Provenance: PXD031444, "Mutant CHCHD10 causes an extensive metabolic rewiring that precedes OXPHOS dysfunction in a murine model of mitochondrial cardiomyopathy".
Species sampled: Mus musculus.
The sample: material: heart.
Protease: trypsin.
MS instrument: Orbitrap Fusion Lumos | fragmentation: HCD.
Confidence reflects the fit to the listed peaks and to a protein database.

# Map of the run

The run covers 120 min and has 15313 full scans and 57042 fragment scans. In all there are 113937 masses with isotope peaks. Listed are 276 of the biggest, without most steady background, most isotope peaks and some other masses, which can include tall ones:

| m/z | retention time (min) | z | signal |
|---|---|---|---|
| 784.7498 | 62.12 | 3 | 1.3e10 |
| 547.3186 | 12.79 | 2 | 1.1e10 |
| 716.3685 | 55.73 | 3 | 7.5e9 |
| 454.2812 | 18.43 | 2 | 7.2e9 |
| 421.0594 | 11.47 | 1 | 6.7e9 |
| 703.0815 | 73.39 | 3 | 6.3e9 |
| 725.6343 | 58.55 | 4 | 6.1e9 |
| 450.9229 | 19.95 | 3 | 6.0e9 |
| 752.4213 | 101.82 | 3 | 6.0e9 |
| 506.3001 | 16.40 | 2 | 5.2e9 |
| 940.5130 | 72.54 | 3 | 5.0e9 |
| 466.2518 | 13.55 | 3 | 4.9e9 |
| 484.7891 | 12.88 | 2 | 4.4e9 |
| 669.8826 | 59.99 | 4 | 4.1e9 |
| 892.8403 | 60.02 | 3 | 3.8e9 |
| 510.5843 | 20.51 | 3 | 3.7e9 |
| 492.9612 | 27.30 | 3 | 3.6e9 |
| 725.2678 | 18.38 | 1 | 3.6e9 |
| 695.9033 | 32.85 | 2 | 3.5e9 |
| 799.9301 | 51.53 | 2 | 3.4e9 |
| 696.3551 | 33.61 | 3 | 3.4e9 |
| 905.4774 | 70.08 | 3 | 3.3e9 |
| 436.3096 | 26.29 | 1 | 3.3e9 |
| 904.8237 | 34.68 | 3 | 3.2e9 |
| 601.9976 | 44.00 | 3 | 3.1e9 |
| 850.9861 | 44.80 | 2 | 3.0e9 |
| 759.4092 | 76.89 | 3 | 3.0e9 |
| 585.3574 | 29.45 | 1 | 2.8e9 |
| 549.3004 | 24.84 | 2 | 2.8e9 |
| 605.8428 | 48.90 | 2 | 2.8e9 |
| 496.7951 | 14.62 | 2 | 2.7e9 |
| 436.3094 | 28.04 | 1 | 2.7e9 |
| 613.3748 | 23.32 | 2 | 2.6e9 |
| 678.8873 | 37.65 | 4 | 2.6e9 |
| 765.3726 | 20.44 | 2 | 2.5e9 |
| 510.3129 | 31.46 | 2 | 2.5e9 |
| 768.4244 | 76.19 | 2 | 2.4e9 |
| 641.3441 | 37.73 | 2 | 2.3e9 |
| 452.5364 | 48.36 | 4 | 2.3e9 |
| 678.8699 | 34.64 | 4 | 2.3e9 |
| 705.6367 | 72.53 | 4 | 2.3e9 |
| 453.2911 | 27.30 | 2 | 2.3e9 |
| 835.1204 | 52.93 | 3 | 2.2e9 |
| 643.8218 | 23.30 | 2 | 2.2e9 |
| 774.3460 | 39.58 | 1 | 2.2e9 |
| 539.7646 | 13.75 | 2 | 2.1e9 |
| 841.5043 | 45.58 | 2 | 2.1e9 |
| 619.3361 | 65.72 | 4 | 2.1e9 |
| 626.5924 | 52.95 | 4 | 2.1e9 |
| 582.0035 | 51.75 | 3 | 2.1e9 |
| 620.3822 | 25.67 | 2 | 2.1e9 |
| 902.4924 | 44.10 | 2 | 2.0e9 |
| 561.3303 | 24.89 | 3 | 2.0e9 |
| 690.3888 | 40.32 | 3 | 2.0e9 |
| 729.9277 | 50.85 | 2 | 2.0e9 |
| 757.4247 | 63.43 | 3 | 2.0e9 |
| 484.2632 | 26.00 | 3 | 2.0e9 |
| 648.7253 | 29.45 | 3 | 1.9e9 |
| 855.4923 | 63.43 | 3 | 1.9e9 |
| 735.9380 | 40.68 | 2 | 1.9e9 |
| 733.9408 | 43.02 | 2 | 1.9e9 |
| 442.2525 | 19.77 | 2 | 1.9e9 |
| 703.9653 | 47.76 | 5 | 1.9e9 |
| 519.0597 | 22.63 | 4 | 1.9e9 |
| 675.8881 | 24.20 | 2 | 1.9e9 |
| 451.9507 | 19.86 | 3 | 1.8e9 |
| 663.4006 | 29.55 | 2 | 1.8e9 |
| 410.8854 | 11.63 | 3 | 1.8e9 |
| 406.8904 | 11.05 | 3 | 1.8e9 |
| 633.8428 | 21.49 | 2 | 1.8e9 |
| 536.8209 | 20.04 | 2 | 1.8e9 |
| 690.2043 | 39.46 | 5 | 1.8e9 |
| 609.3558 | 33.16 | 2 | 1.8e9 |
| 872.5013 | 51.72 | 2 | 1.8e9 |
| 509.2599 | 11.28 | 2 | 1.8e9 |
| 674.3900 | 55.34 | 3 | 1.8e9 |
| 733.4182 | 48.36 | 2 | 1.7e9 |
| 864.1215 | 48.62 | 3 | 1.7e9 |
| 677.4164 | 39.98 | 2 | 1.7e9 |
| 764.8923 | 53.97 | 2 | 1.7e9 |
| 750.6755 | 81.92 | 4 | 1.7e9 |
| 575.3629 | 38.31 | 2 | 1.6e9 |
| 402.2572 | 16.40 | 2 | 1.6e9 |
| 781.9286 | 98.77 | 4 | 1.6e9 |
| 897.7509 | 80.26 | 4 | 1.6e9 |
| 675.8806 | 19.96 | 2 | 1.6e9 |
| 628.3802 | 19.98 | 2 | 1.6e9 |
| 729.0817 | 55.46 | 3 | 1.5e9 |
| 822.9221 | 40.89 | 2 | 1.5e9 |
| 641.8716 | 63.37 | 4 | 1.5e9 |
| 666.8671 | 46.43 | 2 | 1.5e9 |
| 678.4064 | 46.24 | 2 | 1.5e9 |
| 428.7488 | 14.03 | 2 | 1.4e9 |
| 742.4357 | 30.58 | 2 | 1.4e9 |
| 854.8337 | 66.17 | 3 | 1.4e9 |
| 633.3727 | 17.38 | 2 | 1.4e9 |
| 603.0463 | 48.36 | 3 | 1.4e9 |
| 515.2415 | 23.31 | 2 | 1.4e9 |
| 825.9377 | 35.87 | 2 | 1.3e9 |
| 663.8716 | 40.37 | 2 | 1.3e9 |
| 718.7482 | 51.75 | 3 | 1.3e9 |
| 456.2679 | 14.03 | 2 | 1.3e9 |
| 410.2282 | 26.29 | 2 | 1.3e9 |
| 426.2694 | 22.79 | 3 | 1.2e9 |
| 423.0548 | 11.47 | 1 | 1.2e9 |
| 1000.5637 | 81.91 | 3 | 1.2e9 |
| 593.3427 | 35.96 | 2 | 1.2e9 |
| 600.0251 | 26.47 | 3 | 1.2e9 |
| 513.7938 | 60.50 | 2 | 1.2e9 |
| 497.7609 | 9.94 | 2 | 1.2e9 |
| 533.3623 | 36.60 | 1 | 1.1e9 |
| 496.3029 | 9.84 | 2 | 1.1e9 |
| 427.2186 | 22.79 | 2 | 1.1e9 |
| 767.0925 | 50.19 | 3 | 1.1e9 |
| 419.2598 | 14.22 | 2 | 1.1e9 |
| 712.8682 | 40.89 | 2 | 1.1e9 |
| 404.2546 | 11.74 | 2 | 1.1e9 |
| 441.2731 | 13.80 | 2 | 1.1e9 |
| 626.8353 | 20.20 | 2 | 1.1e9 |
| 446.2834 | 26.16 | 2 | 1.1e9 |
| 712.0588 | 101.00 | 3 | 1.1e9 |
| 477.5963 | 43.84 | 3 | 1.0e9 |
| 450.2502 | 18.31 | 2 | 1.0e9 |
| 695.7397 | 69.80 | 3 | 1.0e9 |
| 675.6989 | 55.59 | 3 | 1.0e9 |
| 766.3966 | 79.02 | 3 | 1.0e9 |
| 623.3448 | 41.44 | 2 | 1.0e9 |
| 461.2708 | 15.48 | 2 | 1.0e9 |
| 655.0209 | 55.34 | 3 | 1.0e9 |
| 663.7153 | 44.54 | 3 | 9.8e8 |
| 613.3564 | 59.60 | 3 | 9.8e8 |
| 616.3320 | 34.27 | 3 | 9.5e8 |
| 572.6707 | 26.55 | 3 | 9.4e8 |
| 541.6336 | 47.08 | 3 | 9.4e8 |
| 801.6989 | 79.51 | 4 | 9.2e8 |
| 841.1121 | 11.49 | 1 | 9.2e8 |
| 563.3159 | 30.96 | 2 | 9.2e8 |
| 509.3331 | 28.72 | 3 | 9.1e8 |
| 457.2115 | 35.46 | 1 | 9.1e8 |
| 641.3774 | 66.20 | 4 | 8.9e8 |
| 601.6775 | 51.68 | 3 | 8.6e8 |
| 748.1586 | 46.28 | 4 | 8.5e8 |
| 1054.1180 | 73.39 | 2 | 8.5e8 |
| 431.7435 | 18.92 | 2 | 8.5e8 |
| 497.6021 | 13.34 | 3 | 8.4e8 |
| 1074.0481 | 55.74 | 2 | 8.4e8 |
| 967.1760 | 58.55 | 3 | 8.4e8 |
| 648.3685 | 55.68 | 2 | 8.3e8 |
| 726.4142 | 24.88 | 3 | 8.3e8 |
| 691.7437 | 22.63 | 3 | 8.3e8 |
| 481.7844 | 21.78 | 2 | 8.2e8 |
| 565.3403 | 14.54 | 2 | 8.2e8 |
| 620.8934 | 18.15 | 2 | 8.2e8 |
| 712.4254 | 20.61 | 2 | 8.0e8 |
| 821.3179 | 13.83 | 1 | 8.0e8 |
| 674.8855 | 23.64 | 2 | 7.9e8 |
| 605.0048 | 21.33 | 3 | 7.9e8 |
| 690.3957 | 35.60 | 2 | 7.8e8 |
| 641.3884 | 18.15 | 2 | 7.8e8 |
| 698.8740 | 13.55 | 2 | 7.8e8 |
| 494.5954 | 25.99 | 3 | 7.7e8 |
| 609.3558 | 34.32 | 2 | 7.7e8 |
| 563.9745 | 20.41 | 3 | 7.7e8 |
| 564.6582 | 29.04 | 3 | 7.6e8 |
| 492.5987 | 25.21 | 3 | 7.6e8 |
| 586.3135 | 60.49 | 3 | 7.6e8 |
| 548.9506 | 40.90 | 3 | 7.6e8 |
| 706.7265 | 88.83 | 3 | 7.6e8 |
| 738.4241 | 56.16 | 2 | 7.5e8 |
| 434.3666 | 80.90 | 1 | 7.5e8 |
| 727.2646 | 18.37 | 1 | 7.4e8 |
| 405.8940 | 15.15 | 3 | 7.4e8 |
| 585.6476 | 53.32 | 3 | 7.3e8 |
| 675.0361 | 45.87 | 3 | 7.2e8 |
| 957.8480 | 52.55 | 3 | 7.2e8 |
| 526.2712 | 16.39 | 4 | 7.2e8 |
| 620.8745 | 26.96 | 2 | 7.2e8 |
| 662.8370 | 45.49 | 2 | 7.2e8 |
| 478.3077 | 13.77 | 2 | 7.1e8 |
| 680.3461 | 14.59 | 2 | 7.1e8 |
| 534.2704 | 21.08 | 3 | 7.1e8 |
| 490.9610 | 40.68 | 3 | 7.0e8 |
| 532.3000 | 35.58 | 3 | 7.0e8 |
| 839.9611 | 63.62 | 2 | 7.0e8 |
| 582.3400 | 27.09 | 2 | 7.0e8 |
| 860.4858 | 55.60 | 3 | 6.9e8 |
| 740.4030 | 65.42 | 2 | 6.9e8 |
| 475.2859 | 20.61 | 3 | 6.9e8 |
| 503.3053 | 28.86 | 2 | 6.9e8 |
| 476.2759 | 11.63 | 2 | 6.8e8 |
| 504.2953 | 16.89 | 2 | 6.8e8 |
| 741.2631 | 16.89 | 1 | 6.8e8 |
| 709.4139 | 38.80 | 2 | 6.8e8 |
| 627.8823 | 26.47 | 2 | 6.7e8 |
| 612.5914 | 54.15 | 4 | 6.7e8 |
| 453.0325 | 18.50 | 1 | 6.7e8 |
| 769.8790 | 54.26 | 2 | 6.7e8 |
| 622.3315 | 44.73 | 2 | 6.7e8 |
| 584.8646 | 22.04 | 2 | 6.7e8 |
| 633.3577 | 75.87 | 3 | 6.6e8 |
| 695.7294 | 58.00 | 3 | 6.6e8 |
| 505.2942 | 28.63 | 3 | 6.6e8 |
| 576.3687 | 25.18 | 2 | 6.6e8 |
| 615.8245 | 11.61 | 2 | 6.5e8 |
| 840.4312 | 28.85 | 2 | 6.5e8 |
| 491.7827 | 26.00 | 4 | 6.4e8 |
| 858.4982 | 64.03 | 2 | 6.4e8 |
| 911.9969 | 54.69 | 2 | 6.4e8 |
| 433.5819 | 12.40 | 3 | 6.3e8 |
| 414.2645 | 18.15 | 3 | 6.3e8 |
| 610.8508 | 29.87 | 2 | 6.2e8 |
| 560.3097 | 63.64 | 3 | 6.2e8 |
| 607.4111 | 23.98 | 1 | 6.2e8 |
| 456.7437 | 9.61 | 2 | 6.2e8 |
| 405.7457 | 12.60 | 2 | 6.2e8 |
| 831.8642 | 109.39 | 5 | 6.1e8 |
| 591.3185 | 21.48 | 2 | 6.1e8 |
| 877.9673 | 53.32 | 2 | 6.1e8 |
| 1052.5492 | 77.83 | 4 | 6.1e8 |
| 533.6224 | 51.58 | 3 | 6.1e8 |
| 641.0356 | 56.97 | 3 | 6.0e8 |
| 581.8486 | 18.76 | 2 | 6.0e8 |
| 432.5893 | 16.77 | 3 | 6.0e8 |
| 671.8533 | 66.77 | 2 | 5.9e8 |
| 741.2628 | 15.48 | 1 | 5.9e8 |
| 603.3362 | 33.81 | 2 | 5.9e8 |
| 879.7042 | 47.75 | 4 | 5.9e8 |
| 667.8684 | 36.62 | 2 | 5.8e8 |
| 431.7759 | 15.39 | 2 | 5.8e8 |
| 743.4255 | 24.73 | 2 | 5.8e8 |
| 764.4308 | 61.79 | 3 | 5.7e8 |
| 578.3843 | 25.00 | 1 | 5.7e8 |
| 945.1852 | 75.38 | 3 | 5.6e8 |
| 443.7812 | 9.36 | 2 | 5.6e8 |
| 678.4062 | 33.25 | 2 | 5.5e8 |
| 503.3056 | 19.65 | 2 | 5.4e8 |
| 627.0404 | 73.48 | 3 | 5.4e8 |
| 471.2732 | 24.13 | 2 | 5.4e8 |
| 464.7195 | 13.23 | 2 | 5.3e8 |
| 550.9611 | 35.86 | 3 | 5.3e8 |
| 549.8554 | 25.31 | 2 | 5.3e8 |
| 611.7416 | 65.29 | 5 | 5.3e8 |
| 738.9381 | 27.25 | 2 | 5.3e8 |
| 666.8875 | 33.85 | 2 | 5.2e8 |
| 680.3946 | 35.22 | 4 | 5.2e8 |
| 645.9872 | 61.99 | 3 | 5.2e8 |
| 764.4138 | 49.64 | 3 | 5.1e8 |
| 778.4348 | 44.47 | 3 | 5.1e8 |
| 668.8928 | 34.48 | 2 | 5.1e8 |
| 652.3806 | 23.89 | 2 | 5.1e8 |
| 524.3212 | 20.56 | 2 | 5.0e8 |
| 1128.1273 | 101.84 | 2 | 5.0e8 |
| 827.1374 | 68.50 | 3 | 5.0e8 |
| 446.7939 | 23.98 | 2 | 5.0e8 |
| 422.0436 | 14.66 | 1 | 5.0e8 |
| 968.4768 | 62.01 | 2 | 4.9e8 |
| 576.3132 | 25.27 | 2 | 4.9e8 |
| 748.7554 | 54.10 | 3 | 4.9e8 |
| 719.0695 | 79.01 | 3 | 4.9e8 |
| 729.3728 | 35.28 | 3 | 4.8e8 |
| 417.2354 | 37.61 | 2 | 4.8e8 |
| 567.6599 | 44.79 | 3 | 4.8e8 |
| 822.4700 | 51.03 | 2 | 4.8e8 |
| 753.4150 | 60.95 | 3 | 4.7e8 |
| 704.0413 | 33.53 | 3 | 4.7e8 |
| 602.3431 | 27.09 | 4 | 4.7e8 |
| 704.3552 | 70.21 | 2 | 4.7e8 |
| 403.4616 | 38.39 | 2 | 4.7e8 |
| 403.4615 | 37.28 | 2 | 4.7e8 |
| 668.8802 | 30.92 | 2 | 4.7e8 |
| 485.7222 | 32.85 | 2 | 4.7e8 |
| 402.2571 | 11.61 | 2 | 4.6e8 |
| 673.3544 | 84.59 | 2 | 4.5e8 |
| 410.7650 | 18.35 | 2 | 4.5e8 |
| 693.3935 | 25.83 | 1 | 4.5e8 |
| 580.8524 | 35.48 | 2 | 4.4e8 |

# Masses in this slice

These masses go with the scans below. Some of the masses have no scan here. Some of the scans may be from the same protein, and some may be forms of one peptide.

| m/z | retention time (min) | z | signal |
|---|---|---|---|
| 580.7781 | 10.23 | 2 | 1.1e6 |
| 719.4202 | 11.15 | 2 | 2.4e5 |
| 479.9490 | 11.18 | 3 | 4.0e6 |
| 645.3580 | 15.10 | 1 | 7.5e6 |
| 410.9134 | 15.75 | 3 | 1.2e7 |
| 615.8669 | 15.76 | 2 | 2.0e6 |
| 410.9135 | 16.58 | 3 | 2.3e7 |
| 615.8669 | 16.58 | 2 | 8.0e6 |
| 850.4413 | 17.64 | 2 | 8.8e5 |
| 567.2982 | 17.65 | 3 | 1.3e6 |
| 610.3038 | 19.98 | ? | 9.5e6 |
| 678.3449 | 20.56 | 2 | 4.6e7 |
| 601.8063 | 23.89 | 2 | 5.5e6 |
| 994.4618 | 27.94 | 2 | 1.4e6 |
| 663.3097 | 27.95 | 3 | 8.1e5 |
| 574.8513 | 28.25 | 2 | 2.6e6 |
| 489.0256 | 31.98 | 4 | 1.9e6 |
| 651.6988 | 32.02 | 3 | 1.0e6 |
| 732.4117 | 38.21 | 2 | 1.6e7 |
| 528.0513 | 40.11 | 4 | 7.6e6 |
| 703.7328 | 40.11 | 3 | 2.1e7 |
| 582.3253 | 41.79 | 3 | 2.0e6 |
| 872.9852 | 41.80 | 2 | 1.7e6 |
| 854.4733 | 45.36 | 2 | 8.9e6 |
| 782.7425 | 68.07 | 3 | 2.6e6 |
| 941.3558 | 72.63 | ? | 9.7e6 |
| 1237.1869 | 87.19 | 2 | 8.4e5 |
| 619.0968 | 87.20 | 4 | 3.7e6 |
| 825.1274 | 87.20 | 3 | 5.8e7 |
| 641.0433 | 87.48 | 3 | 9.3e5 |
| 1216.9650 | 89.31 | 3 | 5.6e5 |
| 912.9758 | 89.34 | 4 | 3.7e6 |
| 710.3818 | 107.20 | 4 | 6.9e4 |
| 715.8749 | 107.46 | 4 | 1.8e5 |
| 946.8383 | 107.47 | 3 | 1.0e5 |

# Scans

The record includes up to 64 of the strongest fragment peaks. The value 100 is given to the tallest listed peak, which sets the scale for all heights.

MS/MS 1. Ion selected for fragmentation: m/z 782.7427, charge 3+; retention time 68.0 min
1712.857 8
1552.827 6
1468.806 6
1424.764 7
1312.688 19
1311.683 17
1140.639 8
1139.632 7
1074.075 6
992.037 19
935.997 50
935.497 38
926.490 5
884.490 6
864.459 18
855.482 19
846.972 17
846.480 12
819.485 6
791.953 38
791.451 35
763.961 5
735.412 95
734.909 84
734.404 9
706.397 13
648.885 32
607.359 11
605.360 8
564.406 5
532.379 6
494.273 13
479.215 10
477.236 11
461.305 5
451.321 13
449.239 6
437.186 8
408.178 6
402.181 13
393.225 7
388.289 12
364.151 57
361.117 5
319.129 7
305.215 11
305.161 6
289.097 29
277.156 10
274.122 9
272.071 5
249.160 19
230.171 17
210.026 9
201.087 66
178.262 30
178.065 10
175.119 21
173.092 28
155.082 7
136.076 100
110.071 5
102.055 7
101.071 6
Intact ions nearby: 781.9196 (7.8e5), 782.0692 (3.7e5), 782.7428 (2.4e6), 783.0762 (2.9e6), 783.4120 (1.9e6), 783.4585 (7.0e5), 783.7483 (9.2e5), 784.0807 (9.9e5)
Hits:
* AEYLC[Carbamidomethyl]QIGDK[TMTpro]EGALTAFR | almost certain
Interpreted peaks: 175.119 y1, 393.225 y3, 494.273 y4, 607.359 y5, 735.412 y7, 864.459 y8, 648.885 y9 2+, 706.397 y10 2+, 1468.806 y11, 734.909 y11 2+, 791.451 y12 2+, 855.482 y13 2+, 935.497 y14 2+, 992.037 y15 2+, 201.087 b2, 364.151 b3, 477.236 b4, 305.161 y2-NH3, 846.480 y13-H2O 2+, 846.972 y13-NH3 2+, 926.490 y14-H2O 2+, 173.092 a2, 449.239 a4, 249.160 internal YL-CO, 274.122 internal LC[Carbamidomethyl], 277.156 internal YL, 289.097 internal C[Carbamidomethyl]Q, 402.181 internal LC[Carbamidomethyl]Q, 437.186 internal YLC[Carbamidomethyl], 605.360 internal GDK[TMTpro], 734.404 internal GDK[TMTpro]E, 101.071 immonium Q, 102.055 immonium E, 136.076 immonium Y, 305.215 cleaved tag, 791.953 y12 2+ 13C, 935.997 y14 2+ 13C

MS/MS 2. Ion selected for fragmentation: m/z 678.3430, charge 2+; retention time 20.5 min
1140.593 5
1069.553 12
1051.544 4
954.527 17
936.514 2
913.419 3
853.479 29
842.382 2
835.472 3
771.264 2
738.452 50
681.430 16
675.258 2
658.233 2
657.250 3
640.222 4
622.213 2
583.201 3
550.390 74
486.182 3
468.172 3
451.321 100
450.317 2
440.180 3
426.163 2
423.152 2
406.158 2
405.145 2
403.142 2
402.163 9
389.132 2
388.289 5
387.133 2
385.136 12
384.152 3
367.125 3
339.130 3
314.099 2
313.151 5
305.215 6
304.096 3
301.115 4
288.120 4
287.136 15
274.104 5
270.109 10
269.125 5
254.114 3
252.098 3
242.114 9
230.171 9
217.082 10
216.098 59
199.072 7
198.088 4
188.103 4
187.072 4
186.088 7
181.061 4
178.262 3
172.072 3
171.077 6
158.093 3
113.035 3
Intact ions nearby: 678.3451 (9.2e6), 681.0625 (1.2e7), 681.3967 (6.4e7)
Hits:
* TNADTDGMVK[TMTpro] | almost certain
Interpreted peaks: 451.321 y1, 550.390 y2, 681.430 y3, 738.452 y4, 853.479 y5, 954.527 y6, 1069.553 y7, 1140.593 y8, 216.098 b2, 287.136 b3, 402.163 b4, 675.258 b7, 835.472 y5-H2O, 936.514 y6-H2O, 1051.544 y7-H2O, 198.088 b2-H2O, 199.072 b2-NH3, 269.125 b3-H2O, 270.109 b3-NH3, 384.152 b4-H2O, 385.136 b4-NH3, 486.182 b5-NH3, 657.250 b7-H2O, 658.233 b7-NH3, 188.103 a2, 158.093 internal NA-CO, 186.088 internal NA, 187.072 internal AD, 217.082 internal DT, 274.104 internal TDG, 288.120 internal ADT, 301.115 internal NAD, 304.096 internal DGM, 389.132 internal DTDG, 405.145 internal TDGM, 305.215 cleaved tag

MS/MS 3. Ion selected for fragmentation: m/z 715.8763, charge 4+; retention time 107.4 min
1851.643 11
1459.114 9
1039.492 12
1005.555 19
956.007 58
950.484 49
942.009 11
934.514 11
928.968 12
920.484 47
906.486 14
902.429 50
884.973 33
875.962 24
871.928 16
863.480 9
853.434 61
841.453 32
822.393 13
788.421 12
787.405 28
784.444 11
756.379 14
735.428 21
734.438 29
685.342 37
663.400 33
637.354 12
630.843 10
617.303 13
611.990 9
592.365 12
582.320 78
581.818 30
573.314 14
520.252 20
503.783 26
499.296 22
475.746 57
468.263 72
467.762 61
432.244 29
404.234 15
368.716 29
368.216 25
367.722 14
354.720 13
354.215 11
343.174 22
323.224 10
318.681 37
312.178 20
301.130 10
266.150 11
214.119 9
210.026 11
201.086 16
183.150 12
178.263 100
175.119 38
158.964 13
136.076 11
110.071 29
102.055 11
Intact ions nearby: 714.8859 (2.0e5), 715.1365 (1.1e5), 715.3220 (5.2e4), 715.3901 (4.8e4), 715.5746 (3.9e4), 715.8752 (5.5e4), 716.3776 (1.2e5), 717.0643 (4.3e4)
Hits:
* [TMTpro]-LSSAAEAAIVVLDDSAAPPAPFEHR with a sodium ion in place of a proton (+21.982 Da) (unlocalised) | highly likely
Interpreted peaks: 175.119 y1, 312.178 y2, 685.342 y5, 343.174 y5 2+, 756.379 y6, 853.434 y7, 950.484 y8, 475.746 y8 2+, 822.393 y15 2+, 871.928 y16 2+, 592.365 b3, 663.400 b4, 734.438 b5, 863.480 b6, 934.514 b7, 1005.555 b8, 266.150 internal APP, 102.055 immonium E, 110.071 immonium H

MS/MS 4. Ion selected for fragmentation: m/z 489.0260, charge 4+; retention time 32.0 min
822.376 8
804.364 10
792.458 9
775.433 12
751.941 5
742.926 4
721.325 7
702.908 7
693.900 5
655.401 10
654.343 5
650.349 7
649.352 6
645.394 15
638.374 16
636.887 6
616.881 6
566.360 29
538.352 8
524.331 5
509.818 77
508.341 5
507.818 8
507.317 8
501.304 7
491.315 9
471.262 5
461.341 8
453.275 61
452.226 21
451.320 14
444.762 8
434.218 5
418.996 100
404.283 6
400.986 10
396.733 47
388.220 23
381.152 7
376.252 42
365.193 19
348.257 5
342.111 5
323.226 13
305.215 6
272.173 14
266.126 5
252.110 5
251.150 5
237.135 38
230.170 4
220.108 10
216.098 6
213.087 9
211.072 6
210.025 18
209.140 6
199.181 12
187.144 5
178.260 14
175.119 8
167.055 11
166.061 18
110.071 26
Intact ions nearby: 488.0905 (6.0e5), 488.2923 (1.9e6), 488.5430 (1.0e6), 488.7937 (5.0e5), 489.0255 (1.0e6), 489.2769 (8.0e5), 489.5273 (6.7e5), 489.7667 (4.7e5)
Hits:
* VHQSPDGTLLIHNLRPR | almost certain
Interpreted peaks: 175.119 y1, 272.173 y2, 655.401 y5, 792.458 y6, 396.733 y6 2+, 453.275 y7 2+, 509.818 y8 2+, 566.360 y9 2+, 616.881 y10 2+, 645.394 y11 2+, 702.908 y12 2+, 237.135 b2, 365.193 b3, 452.226 b4, 721.325 b7, 822.376 b8, 524.331 y4-NH3, 638.374 y5-NH3, 775.433 y6-NH3, 388.220 y6-NH3 2+, 444.762 y7-NH3 2+, 501.304 y8-NH3 2+, 636.887 y11-NH3 2+, 693.900 y12-H2O 2+, 742.926 y13-NH3 2+, 434.218 b4-H2O, 804.364 b8-H2O, 209.140 a2, 213.087 internal PD, 216.098 internal QS, 251.150 internal IH, 252.110 internal HN, 266.126 internal HQ, 110.071 immonium H

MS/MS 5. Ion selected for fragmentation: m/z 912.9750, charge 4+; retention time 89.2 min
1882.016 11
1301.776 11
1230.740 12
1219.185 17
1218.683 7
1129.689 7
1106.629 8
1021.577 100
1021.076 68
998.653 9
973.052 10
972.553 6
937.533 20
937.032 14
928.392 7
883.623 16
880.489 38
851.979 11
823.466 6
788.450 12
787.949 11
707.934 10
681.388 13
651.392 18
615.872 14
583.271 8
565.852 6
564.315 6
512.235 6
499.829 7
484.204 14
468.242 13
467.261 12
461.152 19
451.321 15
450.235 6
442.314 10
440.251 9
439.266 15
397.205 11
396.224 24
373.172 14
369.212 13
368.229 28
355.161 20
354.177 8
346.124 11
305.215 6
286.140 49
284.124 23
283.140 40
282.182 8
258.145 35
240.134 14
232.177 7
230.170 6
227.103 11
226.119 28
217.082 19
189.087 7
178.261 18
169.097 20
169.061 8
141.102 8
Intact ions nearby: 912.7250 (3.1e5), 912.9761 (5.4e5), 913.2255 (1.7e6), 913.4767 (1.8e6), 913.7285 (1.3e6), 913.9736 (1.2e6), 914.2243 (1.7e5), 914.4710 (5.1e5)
Hits:
* [Acetyl]-SGVSEEDPEGLAPQGLPALGGAC[Carbamidomethyl]LATMDK[TMTpro]K[TMTpro] | almost certain
Interpreted peaks: 451.321 y1, 883.623 y2, 442.314 y2 2+, 998.653 y3, 499.829 y3 2+, 1129.689 y4, 1230.740 y5, 615.872 y5 2+, 1301.776 y6, 651.392 y6 2+, 707.934 y7 2+, 787.949 y8 2+, 823.466 y9 2+, 851.979 y10 2+, 880.489 y11 2+, 937.032 y12 2+, 972.553 y13 2+, 1021.076 y14 2+, 1218.683 y18 2+, 286.140 b3, 373.172 b4, 169.061 b2-H2O, 355.161 b4-H2O, 484.204 b5-H2O, 258.145 a3, 141.102 internal AP-CO, 169.097 internal AP, 189.087 internal SE-CO, 217.082 internal SE, 226.119 internal PQ, 227.103 internal PE, 282.182 internal LAP, 283.140 internal PQG, 284.124 internal PEG, 346.124 internal SEE, 354.177 internal APQG, 396.224 internal PQGL, 461.152 internal SEED, 467.261 internal PALGGA, 468.242 internal PEGLA, 564.315 internal PQGLPA, 305.215 cleaved tag, 788.450 y8 2+ 13C, 937.533 y12 2+ 13C, 973.052 y13 2+ 13C, 1021.577 y14 2+ 13C, 1219.185 y18 2+ 13C

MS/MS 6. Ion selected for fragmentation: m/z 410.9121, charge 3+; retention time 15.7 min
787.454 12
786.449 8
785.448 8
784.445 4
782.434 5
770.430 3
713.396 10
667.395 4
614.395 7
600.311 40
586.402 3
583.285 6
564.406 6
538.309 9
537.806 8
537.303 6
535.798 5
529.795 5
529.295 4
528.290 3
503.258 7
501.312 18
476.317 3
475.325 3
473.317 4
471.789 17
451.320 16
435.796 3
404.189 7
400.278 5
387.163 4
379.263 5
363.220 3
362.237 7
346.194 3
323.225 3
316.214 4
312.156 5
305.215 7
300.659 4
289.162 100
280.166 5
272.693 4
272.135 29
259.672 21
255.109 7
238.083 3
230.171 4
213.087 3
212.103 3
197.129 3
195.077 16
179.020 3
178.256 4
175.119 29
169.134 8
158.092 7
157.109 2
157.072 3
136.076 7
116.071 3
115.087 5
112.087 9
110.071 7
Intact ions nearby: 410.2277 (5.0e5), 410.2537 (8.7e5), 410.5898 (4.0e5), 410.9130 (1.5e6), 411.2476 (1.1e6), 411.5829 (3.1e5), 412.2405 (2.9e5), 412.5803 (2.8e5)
Hits:
* [TMTpro]-GRIPVN[Deamidated]NR | almost certain
Interpreted peaks: 175.119 y1, 289.162 y2, 404.189 y3, 503.258 y4, 600.311 y5, 300.659 y5 2+, 713.396 y6, 362.237 b1, 259.672 b2 2+, 316.214 b3 2+, 471.789 b6 2+, 157.109 y1-H2O, 158.092 y1-NH3, 272.135 y2-NH3, 387.163 y3-NH3, 583.285 y5-NH3, 501.312 b2-NH3, 614.395 b3-NH3, 169.134 internal PV-CO, 197.129 internal PV, 312.156 internal PVN[Deamidated], 112.087 immonium R-NH3, 305.215 cleaved tag

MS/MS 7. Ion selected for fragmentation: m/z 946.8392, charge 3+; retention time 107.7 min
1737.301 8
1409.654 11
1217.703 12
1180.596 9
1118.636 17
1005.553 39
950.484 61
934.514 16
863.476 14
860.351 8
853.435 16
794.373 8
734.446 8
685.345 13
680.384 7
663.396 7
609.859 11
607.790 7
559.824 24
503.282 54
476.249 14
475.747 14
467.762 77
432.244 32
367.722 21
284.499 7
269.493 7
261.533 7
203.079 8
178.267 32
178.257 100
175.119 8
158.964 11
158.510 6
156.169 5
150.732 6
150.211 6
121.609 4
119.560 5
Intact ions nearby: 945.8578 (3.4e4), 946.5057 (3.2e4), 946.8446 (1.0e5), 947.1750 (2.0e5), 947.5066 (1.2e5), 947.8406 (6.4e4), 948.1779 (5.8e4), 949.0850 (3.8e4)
Against scan 3, this peptide measures about 21.98 Da lighter. Recurring here: that scan's b6, b7, b8, y1, y5, y7, y8 and y8 2+.
Hits:
* [TMTpro]-LSSAAEAAIVVLDDSAAPPAPFEHR | almost certain
Interpreted peaks: 175.119 y1, 685.345 y5, 853.435 y7, 950.484 y8, 475.747 y8 2+, 1409.654 y13, 663.396 b4, 734.446 b5, 863.476 b6, 934.514 b7, 1005.553 b8, 1118.636 b9, 1217.703 b10, 476.249 y8 2+ 13C

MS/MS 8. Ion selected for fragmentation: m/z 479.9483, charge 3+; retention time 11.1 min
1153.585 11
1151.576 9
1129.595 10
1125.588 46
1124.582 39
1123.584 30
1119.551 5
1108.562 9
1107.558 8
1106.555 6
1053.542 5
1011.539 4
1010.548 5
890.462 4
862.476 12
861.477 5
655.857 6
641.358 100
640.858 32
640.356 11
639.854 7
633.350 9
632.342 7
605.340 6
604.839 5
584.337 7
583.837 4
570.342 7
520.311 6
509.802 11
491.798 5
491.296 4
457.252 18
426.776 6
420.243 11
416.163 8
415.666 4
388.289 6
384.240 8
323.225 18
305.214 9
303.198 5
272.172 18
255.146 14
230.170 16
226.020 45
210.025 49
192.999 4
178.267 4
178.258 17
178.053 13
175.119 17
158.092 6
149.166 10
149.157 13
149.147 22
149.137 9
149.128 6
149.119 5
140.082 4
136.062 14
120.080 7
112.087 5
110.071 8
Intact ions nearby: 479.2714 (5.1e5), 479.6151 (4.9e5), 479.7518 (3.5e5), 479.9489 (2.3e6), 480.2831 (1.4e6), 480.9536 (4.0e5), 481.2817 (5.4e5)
Hits:
* [TMTpro]-DK[TMTpro]EGQPR | highly likely
Interpreted peaks: 175.119 y1, 272.172 y2, 457.252 y4, 509.802 y6 2+, 420.243 b1, 426.776 b2 2+, 491.296 b3 2+, 583.837 b5 2+, 158.092 y1-NH3, 255.146 y2-NH3, 112.087 immonium R-NH3, 305.214 cleaved tag

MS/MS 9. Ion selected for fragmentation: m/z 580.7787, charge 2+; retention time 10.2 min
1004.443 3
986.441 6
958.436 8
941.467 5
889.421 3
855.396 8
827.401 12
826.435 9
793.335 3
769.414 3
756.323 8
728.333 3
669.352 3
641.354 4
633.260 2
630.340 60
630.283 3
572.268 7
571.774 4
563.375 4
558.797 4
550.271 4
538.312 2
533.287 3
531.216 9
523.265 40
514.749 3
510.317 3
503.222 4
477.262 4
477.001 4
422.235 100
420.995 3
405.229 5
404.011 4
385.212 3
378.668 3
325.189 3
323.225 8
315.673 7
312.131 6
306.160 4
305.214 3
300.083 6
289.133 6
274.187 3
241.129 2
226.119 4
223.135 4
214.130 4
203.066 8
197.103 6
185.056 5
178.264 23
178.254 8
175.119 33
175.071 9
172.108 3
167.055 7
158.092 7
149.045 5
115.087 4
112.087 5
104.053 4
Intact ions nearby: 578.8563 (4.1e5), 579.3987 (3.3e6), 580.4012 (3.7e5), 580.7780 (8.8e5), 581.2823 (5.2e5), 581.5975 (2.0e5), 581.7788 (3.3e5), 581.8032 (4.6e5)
Hits:
* DSDGRPQVMR | almost certain
Interpreted peaks: 175.119 y1, 306.160 y2, 405.229 y3, 533.287 y4, 630.340 y5, 315.673 y5 2+, 422.235 y7 2+, 523.265 y9 2+, 203.066 b2, 531.216 b5, 756.323 b7, 378.668 b7 2+, 855.396 b8, 986.441 b9, 158.092 y1-NH3, 289.133 y2-NH3, 769.414 y6-NH3, 385.212 y6-NH3 2+, 826.435 y7-NH3, 941.467 y8-NH3, 514.749 y9-NH3 2+, 185.056 b2-H2O, 300.083 b3-H2O, 175.071 a2, 503.222 a5, 728.333 a7, 827.401 a8, 958.436 a9, 571.774 parent-H2O 2+, 572.268 parent-NH3 2+, 214.130 internal GR, 226.119 internal PQ, 325.189 internal PQV, 104.053 immonium M, 112.087 immonium R-NH3

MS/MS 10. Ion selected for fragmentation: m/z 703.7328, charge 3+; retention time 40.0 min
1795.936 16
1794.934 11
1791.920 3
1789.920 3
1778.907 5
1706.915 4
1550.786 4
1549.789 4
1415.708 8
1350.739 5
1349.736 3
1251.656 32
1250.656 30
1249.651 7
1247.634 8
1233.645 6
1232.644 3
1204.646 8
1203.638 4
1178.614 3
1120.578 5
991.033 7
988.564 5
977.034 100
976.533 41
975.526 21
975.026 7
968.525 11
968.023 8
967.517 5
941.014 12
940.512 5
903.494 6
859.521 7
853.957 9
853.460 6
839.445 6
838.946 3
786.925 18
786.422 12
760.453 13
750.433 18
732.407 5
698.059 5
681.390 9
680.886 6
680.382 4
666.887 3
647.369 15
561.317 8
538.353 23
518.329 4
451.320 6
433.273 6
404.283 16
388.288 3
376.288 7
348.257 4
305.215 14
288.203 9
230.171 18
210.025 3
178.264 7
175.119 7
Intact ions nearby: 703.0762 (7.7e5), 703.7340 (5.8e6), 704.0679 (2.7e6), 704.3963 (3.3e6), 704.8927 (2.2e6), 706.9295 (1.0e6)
Hits:
* [TMTpro]-VNEIVETNRPDSK[TMTpro] | almost certain
Interpreted peaks: 451.320 y1, 538.353 y2, 750.433 y4, 561.317 y7 2+, 1250.656 y8, 1349.736 y9, 853.460 y12 2+, 404.283 b1, 518.329 b2, 647.369 b3, 760.453 b4, 859.521 b5, 988.564 b6, 680.382 b9 2+, 786.422 b11 2+, 1233.645 y8-NH3, 376.288 a1, 698.059 parent-NH3 3+, 305.215 cleaved tag, 680.886 b9 2+ 13C, 681.390 b9 2+ 13C2, 786.925 b11 2+ 13C, 853.957 y12 2+ 13C, 1251.656 y8 13C, 1350.739 y9 13C

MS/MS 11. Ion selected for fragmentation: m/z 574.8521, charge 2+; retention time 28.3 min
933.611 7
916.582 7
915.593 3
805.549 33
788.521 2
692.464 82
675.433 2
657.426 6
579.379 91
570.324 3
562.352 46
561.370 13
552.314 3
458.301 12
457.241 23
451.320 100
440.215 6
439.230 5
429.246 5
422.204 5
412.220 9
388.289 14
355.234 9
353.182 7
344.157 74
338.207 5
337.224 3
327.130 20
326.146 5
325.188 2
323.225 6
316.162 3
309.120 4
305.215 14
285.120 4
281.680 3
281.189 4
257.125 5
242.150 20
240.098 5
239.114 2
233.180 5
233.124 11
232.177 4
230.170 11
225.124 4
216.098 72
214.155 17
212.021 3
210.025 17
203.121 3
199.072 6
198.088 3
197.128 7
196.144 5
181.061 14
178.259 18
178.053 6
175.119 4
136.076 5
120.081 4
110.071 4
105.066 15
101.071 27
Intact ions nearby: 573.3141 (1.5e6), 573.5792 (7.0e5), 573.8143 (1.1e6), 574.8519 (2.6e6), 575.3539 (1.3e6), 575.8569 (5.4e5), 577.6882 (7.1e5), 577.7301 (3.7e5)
Hits:
* SQQLLQK[TMTpro] | almost certain
Interpreted peaks: 451.320 y1, 579.379 y2, 692.464 y3, 805.549 y4, 933.611 y5, 216.098 b2, 344.157 b3, 457.241 b4, 570.324 b5, 561.370 y2-H2O, 562.352 y2-NH3, 675.433 y3-NH3, 788.521 y4-NH3, 916.582 y5-NH3, 198.088 b2-H2O, 199.072 b2-NH3, 326.146 b3-H2O, 327.130 b3-NH3, 439.230 b4-H2O, 440.215 b4-NH3, 552.314 b5-H2O, 316.162 a3, 429.246 a4, 214.155 internal QL-CO, 242.150 internal QL, 257.125 internal QQ, 355.234 internal QLL, 101.071 immonium Q, 305.215 cleaved tag

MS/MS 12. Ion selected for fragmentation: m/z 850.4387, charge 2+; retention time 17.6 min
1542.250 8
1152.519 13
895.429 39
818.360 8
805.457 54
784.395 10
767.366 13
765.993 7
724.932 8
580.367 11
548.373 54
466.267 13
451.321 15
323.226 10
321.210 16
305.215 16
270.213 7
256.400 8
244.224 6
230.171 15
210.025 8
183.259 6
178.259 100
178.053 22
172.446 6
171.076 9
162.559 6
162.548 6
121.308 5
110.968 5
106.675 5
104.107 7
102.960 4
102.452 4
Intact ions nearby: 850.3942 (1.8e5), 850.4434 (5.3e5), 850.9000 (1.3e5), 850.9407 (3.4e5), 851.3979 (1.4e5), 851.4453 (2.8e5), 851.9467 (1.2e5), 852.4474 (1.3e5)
Hits:
* [TMTpro]-SC[Carbamidomethyl]NTQPC[Carbamidomethyl]PK[TMTpro] | highly likely
Interpreted peaks: 451.321 y1, 548.373 y2, 805.457 y4, 767.366 b4, 895.429 b5, 1152.519 b7, 305.215 cleaved tag

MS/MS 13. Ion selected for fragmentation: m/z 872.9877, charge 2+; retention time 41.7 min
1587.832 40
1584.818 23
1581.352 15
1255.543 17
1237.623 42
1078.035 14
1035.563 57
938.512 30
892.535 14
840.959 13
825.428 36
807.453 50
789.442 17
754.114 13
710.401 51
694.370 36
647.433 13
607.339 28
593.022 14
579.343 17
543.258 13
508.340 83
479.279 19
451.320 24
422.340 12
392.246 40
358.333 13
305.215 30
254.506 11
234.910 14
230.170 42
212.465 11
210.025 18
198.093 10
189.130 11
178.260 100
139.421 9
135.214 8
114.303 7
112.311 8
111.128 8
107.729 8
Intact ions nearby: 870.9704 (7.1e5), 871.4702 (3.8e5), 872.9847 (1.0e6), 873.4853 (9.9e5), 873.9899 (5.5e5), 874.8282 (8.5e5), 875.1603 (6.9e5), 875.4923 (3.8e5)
Hits:
* [TMTpro]-SSQSLLDSDGK[TMTpro] | almost certain
Interpreted peaks: 451.320 y1, 508.340 y2, 710.401 y4, 825.428 y5, 938.512 y6, 392.246 b1, 479.279 b2, 607.339 b3, 694.370 b4, 807.453 b5, 1035.563 b7, 1237.623 b9, 789.442 b5-H2O, 579.343 a3, 305.215 cleaved tag

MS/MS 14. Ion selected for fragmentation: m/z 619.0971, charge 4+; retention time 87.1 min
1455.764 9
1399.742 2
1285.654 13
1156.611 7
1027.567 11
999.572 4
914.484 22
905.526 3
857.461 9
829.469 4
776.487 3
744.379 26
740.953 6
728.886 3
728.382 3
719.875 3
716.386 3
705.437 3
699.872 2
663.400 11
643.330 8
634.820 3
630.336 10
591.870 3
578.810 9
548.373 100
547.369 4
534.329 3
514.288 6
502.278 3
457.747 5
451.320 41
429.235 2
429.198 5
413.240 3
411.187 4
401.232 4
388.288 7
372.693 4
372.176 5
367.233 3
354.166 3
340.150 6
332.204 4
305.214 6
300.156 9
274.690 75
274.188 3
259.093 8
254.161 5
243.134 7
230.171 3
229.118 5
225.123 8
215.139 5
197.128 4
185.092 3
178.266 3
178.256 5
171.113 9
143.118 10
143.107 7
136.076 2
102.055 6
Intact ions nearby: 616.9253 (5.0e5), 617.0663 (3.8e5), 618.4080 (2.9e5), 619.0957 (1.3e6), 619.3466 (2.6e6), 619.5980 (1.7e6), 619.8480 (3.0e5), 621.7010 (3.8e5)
Hits:
* RPFTQNLGLEELGIELDPK[TMTpro] | almost certain
Interpreted peaks: 451.320 y1, 548.373 y2, 274.690 y2 2+, 663.400 y3, 332.204 y3 2+, 776.487 y4, 905.526 y5, 254.161 b2, 401.232 b3, 502.278 b4, 630.336 b5, 744.379 b6, 372.693 b6 2+, 857.461 b7, 429.235 b7 2+, 914.484 b8, 457.747 b8 2+, 1027.567 b9, 514.288 b9 2+, 1156.611 b10, 578.810 b10 2+, 1285.654 b11, 643.330 b11 2+, 699.872 b12 2+, 1455.764 b13, 728.382 b13 2+, 634.820 b11-NH3 2+, 719.875 b13-NH3 2+, 716.386 a6, 829.469 a7, 999.572 a9, 143.118 internal LG-CO, 171.113 internal LG, 215.139 internal LE-CO, 225.123 internal LE-H2O, 229.118 internal LD, 243.134 internal LE, 259.093 internal EE, 300.156 internal GLE, 354.166 internal LEE-H2O, 372.176 internal LEE, 413.240 internal LGLE, 429.198 internal GLEE, 102.055 immonium E, 305.214 cleaved tag, 728.886 b13 2+ 13C

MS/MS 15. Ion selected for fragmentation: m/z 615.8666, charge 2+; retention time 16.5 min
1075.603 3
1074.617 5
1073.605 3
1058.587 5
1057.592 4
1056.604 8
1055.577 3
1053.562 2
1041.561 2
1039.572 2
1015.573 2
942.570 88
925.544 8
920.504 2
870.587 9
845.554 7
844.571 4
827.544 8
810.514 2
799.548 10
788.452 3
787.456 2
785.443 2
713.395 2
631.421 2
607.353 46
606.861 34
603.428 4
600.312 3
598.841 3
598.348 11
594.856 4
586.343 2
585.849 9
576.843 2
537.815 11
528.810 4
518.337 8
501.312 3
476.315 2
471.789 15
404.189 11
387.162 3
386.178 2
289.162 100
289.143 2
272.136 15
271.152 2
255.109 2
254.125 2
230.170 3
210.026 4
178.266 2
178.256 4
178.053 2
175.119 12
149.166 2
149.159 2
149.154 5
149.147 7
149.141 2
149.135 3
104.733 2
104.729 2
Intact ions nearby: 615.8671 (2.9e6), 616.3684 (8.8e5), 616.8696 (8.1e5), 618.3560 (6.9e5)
The same neutral mass as scan 6, in a different charge state. The peaks in common include that scan's b6 2+, y1, y2, y3, y5 and y6.
Hits:
* [TMTpro]-GRIPVN[Deamidated]NR | almost certain
Interpreted peaks: 175.119 y1, 289.162 y2, 404.189 y3, 600.312 y5, 713.395 y6, 518.337 b2, 631.421 b3, 827.544 b5, 942.570 b6, 471.789 b6 2+, 1056.604 b7, 528.810 b7 2+, 271.152 y2-H2O, 272.136 y2-NH3, 386.178 y3-H2O, 387.162 y3-NH3, 501.312 b2-NH3, 810.514 b5-NH3, 925.544 b6-NH3, 603.428 a3, 799.548 a5, 606.861 parent-H2O 2+, 607.353 parent-NH3 2+

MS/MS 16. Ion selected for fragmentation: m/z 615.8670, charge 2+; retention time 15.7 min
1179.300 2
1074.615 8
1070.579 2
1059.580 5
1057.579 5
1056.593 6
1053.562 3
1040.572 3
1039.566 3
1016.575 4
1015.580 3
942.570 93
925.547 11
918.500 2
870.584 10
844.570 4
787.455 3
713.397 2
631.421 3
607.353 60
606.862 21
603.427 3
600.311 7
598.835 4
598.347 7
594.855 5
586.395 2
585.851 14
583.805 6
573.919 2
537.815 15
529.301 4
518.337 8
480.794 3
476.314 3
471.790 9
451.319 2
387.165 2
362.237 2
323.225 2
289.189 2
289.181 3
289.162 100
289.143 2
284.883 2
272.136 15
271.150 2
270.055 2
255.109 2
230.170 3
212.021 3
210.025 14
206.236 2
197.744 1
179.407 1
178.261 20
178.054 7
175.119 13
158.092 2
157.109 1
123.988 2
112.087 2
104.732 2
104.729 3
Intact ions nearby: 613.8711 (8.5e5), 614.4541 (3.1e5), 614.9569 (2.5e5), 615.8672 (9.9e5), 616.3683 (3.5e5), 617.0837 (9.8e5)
The same precursor as scan 15. Recurring here: scan 15's b2, b3, b6, b6 2+, y1, y2, y5 and y6.
Hits:
* [TMTpro]-GRIPVN[Deamidated]NR | almost certain
Interpreted peaks: 175.119 y1, 289.162 y2, 600.311 y5, 713.397 y6, 362.237 b1, 518.337 b2, 631.421 b3, 942.570 b6, 471.790 b6 2+, 157.109 y1-H2O, 158.092 y1-NH3, 271.150 y2-H2O, 272.136 y2-NH3, 387.165 y3-NH3, 925.547 b6-NH3, 603.427 a3, 606.862 parent-H2O 2+, 607.353 parent-NH3 2+, 112.087 immonium R-NH3

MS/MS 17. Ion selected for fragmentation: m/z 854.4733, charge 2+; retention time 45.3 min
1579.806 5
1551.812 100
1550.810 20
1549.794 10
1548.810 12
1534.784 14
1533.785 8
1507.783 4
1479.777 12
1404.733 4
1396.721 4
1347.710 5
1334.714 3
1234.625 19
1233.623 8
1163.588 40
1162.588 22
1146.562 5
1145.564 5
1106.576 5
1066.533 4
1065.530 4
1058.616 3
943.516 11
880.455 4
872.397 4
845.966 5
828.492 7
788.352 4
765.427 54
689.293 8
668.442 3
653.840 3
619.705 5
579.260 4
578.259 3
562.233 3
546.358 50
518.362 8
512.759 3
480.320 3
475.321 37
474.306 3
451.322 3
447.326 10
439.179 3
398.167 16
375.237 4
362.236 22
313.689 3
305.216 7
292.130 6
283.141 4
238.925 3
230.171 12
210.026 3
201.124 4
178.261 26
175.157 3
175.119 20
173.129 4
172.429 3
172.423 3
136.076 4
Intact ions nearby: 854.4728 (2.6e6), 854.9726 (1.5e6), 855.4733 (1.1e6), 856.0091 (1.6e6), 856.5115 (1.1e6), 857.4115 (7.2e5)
Hits:
* [TMTpro]-GLAPGQDYQVTVR | almost certain
Interpreted peaks: 175.119 y1, 375.237 y3, 474.306 y4, 765.427 y6, 880.455 y7, 1065.530 y9, 1162.588 y10, 1233.623 y11, 362.236 b1, 475.321 b2, 546.358 b3, 828.492 b6, 943.516 b7, 1106.576 b8, 1145.564 y10-NH3, 447.326 a2, 518.362 a3, 845.966 parent-NH3 2+, 173.129 internal VT-CO, 201.124 internal VT, 283.141 internal PGQ, 292.130 internal YQ, 398.167 internal PGQD, 689.293 internal PGQDYQ, 136.076 immonium Y, 305.216 cleaved tag, 1066.533 y9 13C, 1146.562 y10-NH3 13C

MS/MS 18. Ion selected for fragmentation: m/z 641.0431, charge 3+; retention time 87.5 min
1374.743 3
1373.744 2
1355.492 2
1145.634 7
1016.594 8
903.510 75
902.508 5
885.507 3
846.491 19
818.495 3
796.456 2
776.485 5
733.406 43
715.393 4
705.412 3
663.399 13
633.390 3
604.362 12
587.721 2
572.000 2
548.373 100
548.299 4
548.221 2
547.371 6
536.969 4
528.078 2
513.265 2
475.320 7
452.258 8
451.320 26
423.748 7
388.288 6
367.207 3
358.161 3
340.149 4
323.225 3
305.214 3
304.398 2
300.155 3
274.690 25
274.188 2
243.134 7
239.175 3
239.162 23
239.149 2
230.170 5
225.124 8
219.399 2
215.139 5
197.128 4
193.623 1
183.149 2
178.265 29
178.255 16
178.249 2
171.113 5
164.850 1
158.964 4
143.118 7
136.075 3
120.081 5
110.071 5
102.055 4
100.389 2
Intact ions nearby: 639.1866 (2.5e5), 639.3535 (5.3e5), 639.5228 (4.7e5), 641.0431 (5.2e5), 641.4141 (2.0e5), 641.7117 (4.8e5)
Relative to scan 14, the neutral mass is about 552.25 Da lighter. Shared peaks include scan 14's y1, y2, y2 2+, y3 and y4. Moved by the same mass: that scan's b9 to 475.320 (b2 here), b10 to 604.362 (b3 here), b11 to 733.406 (b4 here), b13 to 903.510 (b6 here).
Hits:
* [TMTpro]-GLEELGIELDPK[TMTpro] | almost certain
Interpreted peaks: 451.320 y1, 548.373 y2, 274.690 y2 2+, 663.399 y3, 776.485 y4, 475.320 b2, 604.362 b3, 733.406 b4, 846.491 b5, 903.510 b6, 1016.594 b7, 1145.634 b8, 1373.744 b10, 715.393 b4-H2O, 885.507 b6-H2O, 705.412 a4, 818.495 a5, 143.118 internal LG-CO, 171.113 internal LG, 215.139 internal LE-CO, 225.124 internal LE-H2O, 243.134 internal LE, 300.155 internal ELG, 340.149 internal ELD-H2O, 358.161 internal ELD, 102.055 immonium E, 305.214 cleaved tag, 1374.743 b10 13C

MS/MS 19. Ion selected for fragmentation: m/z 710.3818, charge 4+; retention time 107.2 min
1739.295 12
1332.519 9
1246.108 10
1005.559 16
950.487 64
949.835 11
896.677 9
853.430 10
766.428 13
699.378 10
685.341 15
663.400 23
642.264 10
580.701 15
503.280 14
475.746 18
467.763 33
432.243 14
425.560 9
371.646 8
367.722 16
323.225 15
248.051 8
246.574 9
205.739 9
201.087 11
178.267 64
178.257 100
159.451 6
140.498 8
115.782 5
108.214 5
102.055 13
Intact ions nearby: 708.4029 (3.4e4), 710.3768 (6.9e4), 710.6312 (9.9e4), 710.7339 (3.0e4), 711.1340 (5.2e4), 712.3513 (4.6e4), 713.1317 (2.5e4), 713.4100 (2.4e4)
The same neutral mass as scan 7, at another charge. Shared peaks include scan 7's b4, b8, y5, y7, y8 and y8 2+.
Hits:
* [TMTpro]-LSSAAEAAIVVLDDSAAPPAPFEHR | about even
Interpreted peaks: 685.341 y5, 853.430 y7, 950.487 y8, 475.746 y8 2+, 663.400 b4, 1005.559 b8, 102.055 immonium E

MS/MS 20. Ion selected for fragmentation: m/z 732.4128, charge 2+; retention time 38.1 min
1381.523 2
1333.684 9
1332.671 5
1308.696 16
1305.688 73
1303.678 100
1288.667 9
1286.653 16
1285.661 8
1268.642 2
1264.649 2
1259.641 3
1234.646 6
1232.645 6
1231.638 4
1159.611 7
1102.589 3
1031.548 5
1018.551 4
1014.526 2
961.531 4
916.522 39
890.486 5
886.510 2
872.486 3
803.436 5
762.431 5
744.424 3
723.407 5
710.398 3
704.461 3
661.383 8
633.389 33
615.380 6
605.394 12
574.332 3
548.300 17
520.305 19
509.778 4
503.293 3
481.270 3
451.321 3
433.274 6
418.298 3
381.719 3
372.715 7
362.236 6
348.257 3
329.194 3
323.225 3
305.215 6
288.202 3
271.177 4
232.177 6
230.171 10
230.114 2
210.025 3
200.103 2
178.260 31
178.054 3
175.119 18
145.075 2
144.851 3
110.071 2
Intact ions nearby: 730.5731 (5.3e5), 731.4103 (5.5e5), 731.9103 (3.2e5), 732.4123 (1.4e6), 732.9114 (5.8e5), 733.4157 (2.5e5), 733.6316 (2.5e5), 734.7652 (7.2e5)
Hits:
* [TMTpro]-GADLTQAGASLR | almost certain
Interpreted peaks: 175.119 y1, 288.202 y2, 503.293 y5, 574.332 y6, 803.436 y8, 916.522 y9, 1031.548 y10, 1102.589 y11, 362.236 b1, 433.274 b2, 548.300 b3, 661.383 b4, 762.431 b5, 890.486 b6, 961.531 b7, 1018.551 b8, 271.177 y2-NH3, 1014.526 y10-NH3, 744.424 b5-H2O, 872.486 b6-H2O, 520.305 a3, 633.389 a4, 723.407 parent-H2O 2+, 200.103 internal AGA, 305.215 cleaved tag

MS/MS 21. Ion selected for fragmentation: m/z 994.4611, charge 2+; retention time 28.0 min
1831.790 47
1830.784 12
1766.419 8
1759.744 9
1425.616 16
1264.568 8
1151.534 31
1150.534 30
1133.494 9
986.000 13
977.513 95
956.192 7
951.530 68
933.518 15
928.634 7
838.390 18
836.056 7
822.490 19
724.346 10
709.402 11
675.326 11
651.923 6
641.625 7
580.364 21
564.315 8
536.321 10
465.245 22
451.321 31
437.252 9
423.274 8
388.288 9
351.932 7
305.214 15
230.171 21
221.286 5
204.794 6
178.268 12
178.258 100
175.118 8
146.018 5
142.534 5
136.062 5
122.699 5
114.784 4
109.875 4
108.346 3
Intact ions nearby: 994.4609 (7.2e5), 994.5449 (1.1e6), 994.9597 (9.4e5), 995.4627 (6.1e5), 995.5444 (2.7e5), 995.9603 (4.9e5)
Hits:
* [TMTpro]-C[Carbamidomethyl]VC[Carbamidomethyl]NPGYTGPAC[Carbamidomethyl]ATR | highly likely
Interpreted peaks: 175.118 y1, 675.326 y6, 1150.534 y11, 1264.568 y12, 465.245 b1, 564.315 b2, 724.346 b3, 838.390 b4, 437.252 a1, 536.321 a2, 305.214 cleaved tag, 1151.534 y11 13C

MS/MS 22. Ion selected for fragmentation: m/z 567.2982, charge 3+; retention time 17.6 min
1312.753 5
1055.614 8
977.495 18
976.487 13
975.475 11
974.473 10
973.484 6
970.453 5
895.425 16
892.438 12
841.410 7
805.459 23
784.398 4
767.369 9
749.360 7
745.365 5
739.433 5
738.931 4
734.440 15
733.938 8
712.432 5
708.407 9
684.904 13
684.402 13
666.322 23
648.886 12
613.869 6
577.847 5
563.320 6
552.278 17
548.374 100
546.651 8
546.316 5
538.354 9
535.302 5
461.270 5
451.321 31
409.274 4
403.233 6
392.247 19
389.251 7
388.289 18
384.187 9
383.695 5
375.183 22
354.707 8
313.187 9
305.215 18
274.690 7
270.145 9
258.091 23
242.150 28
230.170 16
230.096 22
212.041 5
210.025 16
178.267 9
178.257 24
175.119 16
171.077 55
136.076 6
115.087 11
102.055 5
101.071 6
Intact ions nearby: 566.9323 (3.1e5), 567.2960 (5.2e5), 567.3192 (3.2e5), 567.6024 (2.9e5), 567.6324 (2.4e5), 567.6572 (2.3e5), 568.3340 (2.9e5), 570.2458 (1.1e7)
Same neutral mass as scan 12, at another charge and at about the same time. Shared peaks include that scan's b4, b5, y1, y2 and y4.
Hits:
* [TMTpro]-SC[Carbamidomethyl]NTQPC[Carbamidomethyl]PK[TMTpro] | almost certain
Interpreted peaks: 451.321 y1, 548.374 y2, 274.690 y2 2+, 708.407 y3, 354.707 y3 2+, 805.459 y4, 403.233 y4 2+, 392.247 b1, 552.278 b2, 666.322 b3, 767.369 b4, 895.425 b5, 749.360 b4-H2O, 974.473 b6-H2O, 101.071 immonium Q, 305.215 cleaved tag, 975.475 b6-H2O 13C

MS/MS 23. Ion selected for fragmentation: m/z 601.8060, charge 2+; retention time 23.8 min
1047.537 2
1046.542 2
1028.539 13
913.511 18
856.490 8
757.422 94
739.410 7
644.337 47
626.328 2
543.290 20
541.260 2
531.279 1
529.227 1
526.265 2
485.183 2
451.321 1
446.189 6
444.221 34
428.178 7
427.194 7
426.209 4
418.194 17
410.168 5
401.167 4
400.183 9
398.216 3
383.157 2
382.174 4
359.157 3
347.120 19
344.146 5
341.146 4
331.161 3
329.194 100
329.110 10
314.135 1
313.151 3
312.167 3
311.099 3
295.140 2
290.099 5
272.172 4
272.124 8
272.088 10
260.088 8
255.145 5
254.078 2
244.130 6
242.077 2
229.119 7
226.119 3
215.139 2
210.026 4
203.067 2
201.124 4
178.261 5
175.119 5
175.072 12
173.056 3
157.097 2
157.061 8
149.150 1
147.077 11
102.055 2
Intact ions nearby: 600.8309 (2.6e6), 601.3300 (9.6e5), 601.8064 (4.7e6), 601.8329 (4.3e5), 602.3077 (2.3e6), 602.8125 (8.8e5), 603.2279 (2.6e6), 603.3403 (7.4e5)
Hits:
* SSDPRMLSGPR | highly likely
Interpreted peaks: 175.119 y1, 272.172 y2, 329.194 y3, 913.511 y8, 1028.539 y9, 175.072 b2, 290.099 b3, 255.145 y2-NH3, 312.167 y3-NH3, 398.216 y4-H2O, 157.061 b2-H2O, 272.088 b3-H2O, 147.077 a2

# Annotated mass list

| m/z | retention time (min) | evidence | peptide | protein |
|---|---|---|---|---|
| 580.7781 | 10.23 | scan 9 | DSDGRPQVMR | Tnxb |
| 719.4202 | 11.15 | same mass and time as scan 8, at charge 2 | [TMTpro]-DK[TMTpro]EGQPR | Tnxb |
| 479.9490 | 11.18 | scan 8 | [TMTpro]-DK[TMTpro]EGQPR | Tnxb |
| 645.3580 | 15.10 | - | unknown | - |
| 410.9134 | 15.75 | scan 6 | [TMTpro]-GRIPVN[Deamidated]NR | Dld |
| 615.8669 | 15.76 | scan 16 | [TMTpro]-GRIPVN[Deamidated]NR | Dld |
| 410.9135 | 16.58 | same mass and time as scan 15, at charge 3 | [TMTpro]-GRIPVN[Deamidated]NR | Dld |
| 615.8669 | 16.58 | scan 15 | [TMTpro]-GRIPVN[Deamidated]NR | Dld |
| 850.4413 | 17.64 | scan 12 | [TMTpro]-SC[Carbamidomethyl]NTQPC[Carbamidomethyl]PK[TMTpro] | Papln |
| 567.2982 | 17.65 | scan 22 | [TMTpro]-SC[Carbamidomethyl]NTQPC[Carbamidomethyl]PK[TMTpro] | Papln |
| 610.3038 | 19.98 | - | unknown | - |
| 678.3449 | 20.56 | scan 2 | TNADTDGMVK[TMTpro] | Dld |
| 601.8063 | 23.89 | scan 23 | SSDPRMLSGPR | Papln |
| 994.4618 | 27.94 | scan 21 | [TMTpro]-C[Carbamidomethyl]VC[Carbamidomethyl]NPGYTGPAC[Carbamidomethyl]ATR | Tnxb |
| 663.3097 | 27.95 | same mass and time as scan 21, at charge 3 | [TMTpro]-C[Carbamidomethyl]VC[Carbamidomethyl]NPGYTGPAC[Carbamidomethyl]ATR | Tnxb |
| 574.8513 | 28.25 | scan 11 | SQQLLQK[TMTpro] | Mylk3 |
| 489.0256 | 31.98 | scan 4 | VHQSPDGTLLIHNLRPR | Papln |
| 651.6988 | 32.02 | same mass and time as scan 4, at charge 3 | VHQSPDGTLLIHNLRPR | Papln |
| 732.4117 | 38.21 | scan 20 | [TMTpro]-GADLTQAGASLR | Mylk3 |
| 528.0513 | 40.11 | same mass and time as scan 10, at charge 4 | [TMTpro]-VNEIVETNRPDSK[TMTpro] | Psmd6 |
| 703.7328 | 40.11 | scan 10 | [TMTpro]-VNEIVETNRPDSK[TMTpro] | Psmd6 |
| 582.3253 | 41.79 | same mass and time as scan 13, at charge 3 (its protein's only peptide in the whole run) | [TMTpro]-SSQSLLDSDGK[TMTpro] | Ig-like domain-containing protein (I6L998) (rests on one peptide) |
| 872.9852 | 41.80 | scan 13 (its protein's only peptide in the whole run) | [TMTpro]-SSQSLLDSDGK[TMTpro] | Ig-like domain-containing protein (I6L998) (rests on one peptide) |
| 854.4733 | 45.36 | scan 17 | [TMTpro]-GLAPGQDYQVTVR | Tnxb |
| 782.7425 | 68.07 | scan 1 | AEYLC[Carbamidomethyl]QIGDK[TMTpro]EGALTAFR | Psmd6 |
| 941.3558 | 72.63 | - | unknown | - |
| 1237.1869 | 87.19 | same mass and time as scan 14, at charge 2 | RPFTQNLGLEELGIELDPK[TMTpro] | Dld |
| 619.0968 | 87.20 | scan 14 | RPFTQNLGLEELGIELDPK[TMTpro] | Dld |
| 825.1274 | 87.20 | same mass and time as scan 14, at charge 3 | RPFTQNLGLEELGIELDPK[TMTpro] | Dld |
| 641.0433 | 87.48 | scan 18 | [TMTpro]-GLEELGIELDPK[TMTpro] | Dld |
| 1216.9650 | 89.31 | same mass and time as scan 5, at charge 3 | [Acetyl]-SGVSEEDPEGLAPQGLPALGGAC[Carbamidomethyl]LATMDK[TMTpro]K[TMTpro] | Mylk3 |
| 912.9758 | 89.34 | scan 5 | [Acetyl]-SGVSEEDPEGLAPQGLPALGGAC[Carbamidomethyl]LATMDK[TMTpro]K[TMTpro] | Mylk3 |
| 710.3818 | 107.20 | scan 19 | [TMTpro]-LSSAAEAAIVVLDDSAAPPAPFEHR (uncertain) | Mylk3, if the peptide is right |
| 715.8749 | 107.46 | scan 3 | [TMTpro]-LSSAAEAAIVVLDDSAAPPAPFEHR + a sodium ion in place of a proton (+21.982 Da) (site open) | Mylk3 |
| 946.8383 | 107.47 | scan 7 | [TMTpro]-LSSAAEAAIVVLDDSAAPPAPFEHR | Mylk3 |

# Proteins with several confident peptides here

- Scans 1 and 10: 2 peptides of 26S proteasome non-ATPase regulatory subunit 6 (Psmd6, Q99JI4). These scans cover residues 108-125 and 350-362 of its 389 residues.
- Scans 2, 6, 14, 15, 16 and 18: 4 peptides of Dihydrolipoyl dehydrogenase, mitochondrial (Dld, O08749). These scans cover residues 316-342 and 431-440 of its 509 residues.
- Scans 3, 5, 7, 11 and 20: 4 peptides of Myosin light chain kinase 3 (Mylk3, Q3UIZ8). These scans cover residues 2-31, 218-229, 452-476 and 762-768 of its 795 residues. Scan 19 may belong here too.
- Scans 4, 12, 22 and 23: 3 peptides of Papilin (Papln, Q9EPX2). These scans cover residues 355-363, 555-565 and 1179-1195 of its 1280 residues.
- Scans 8, 9, 17 and 21: 4 peptides of Tenascin XB (Tnxb, A0A5F8MPH8). These scans cover residues 623-637, 796-808, 1423-1429 and 2453-2462 of its 4356 residues.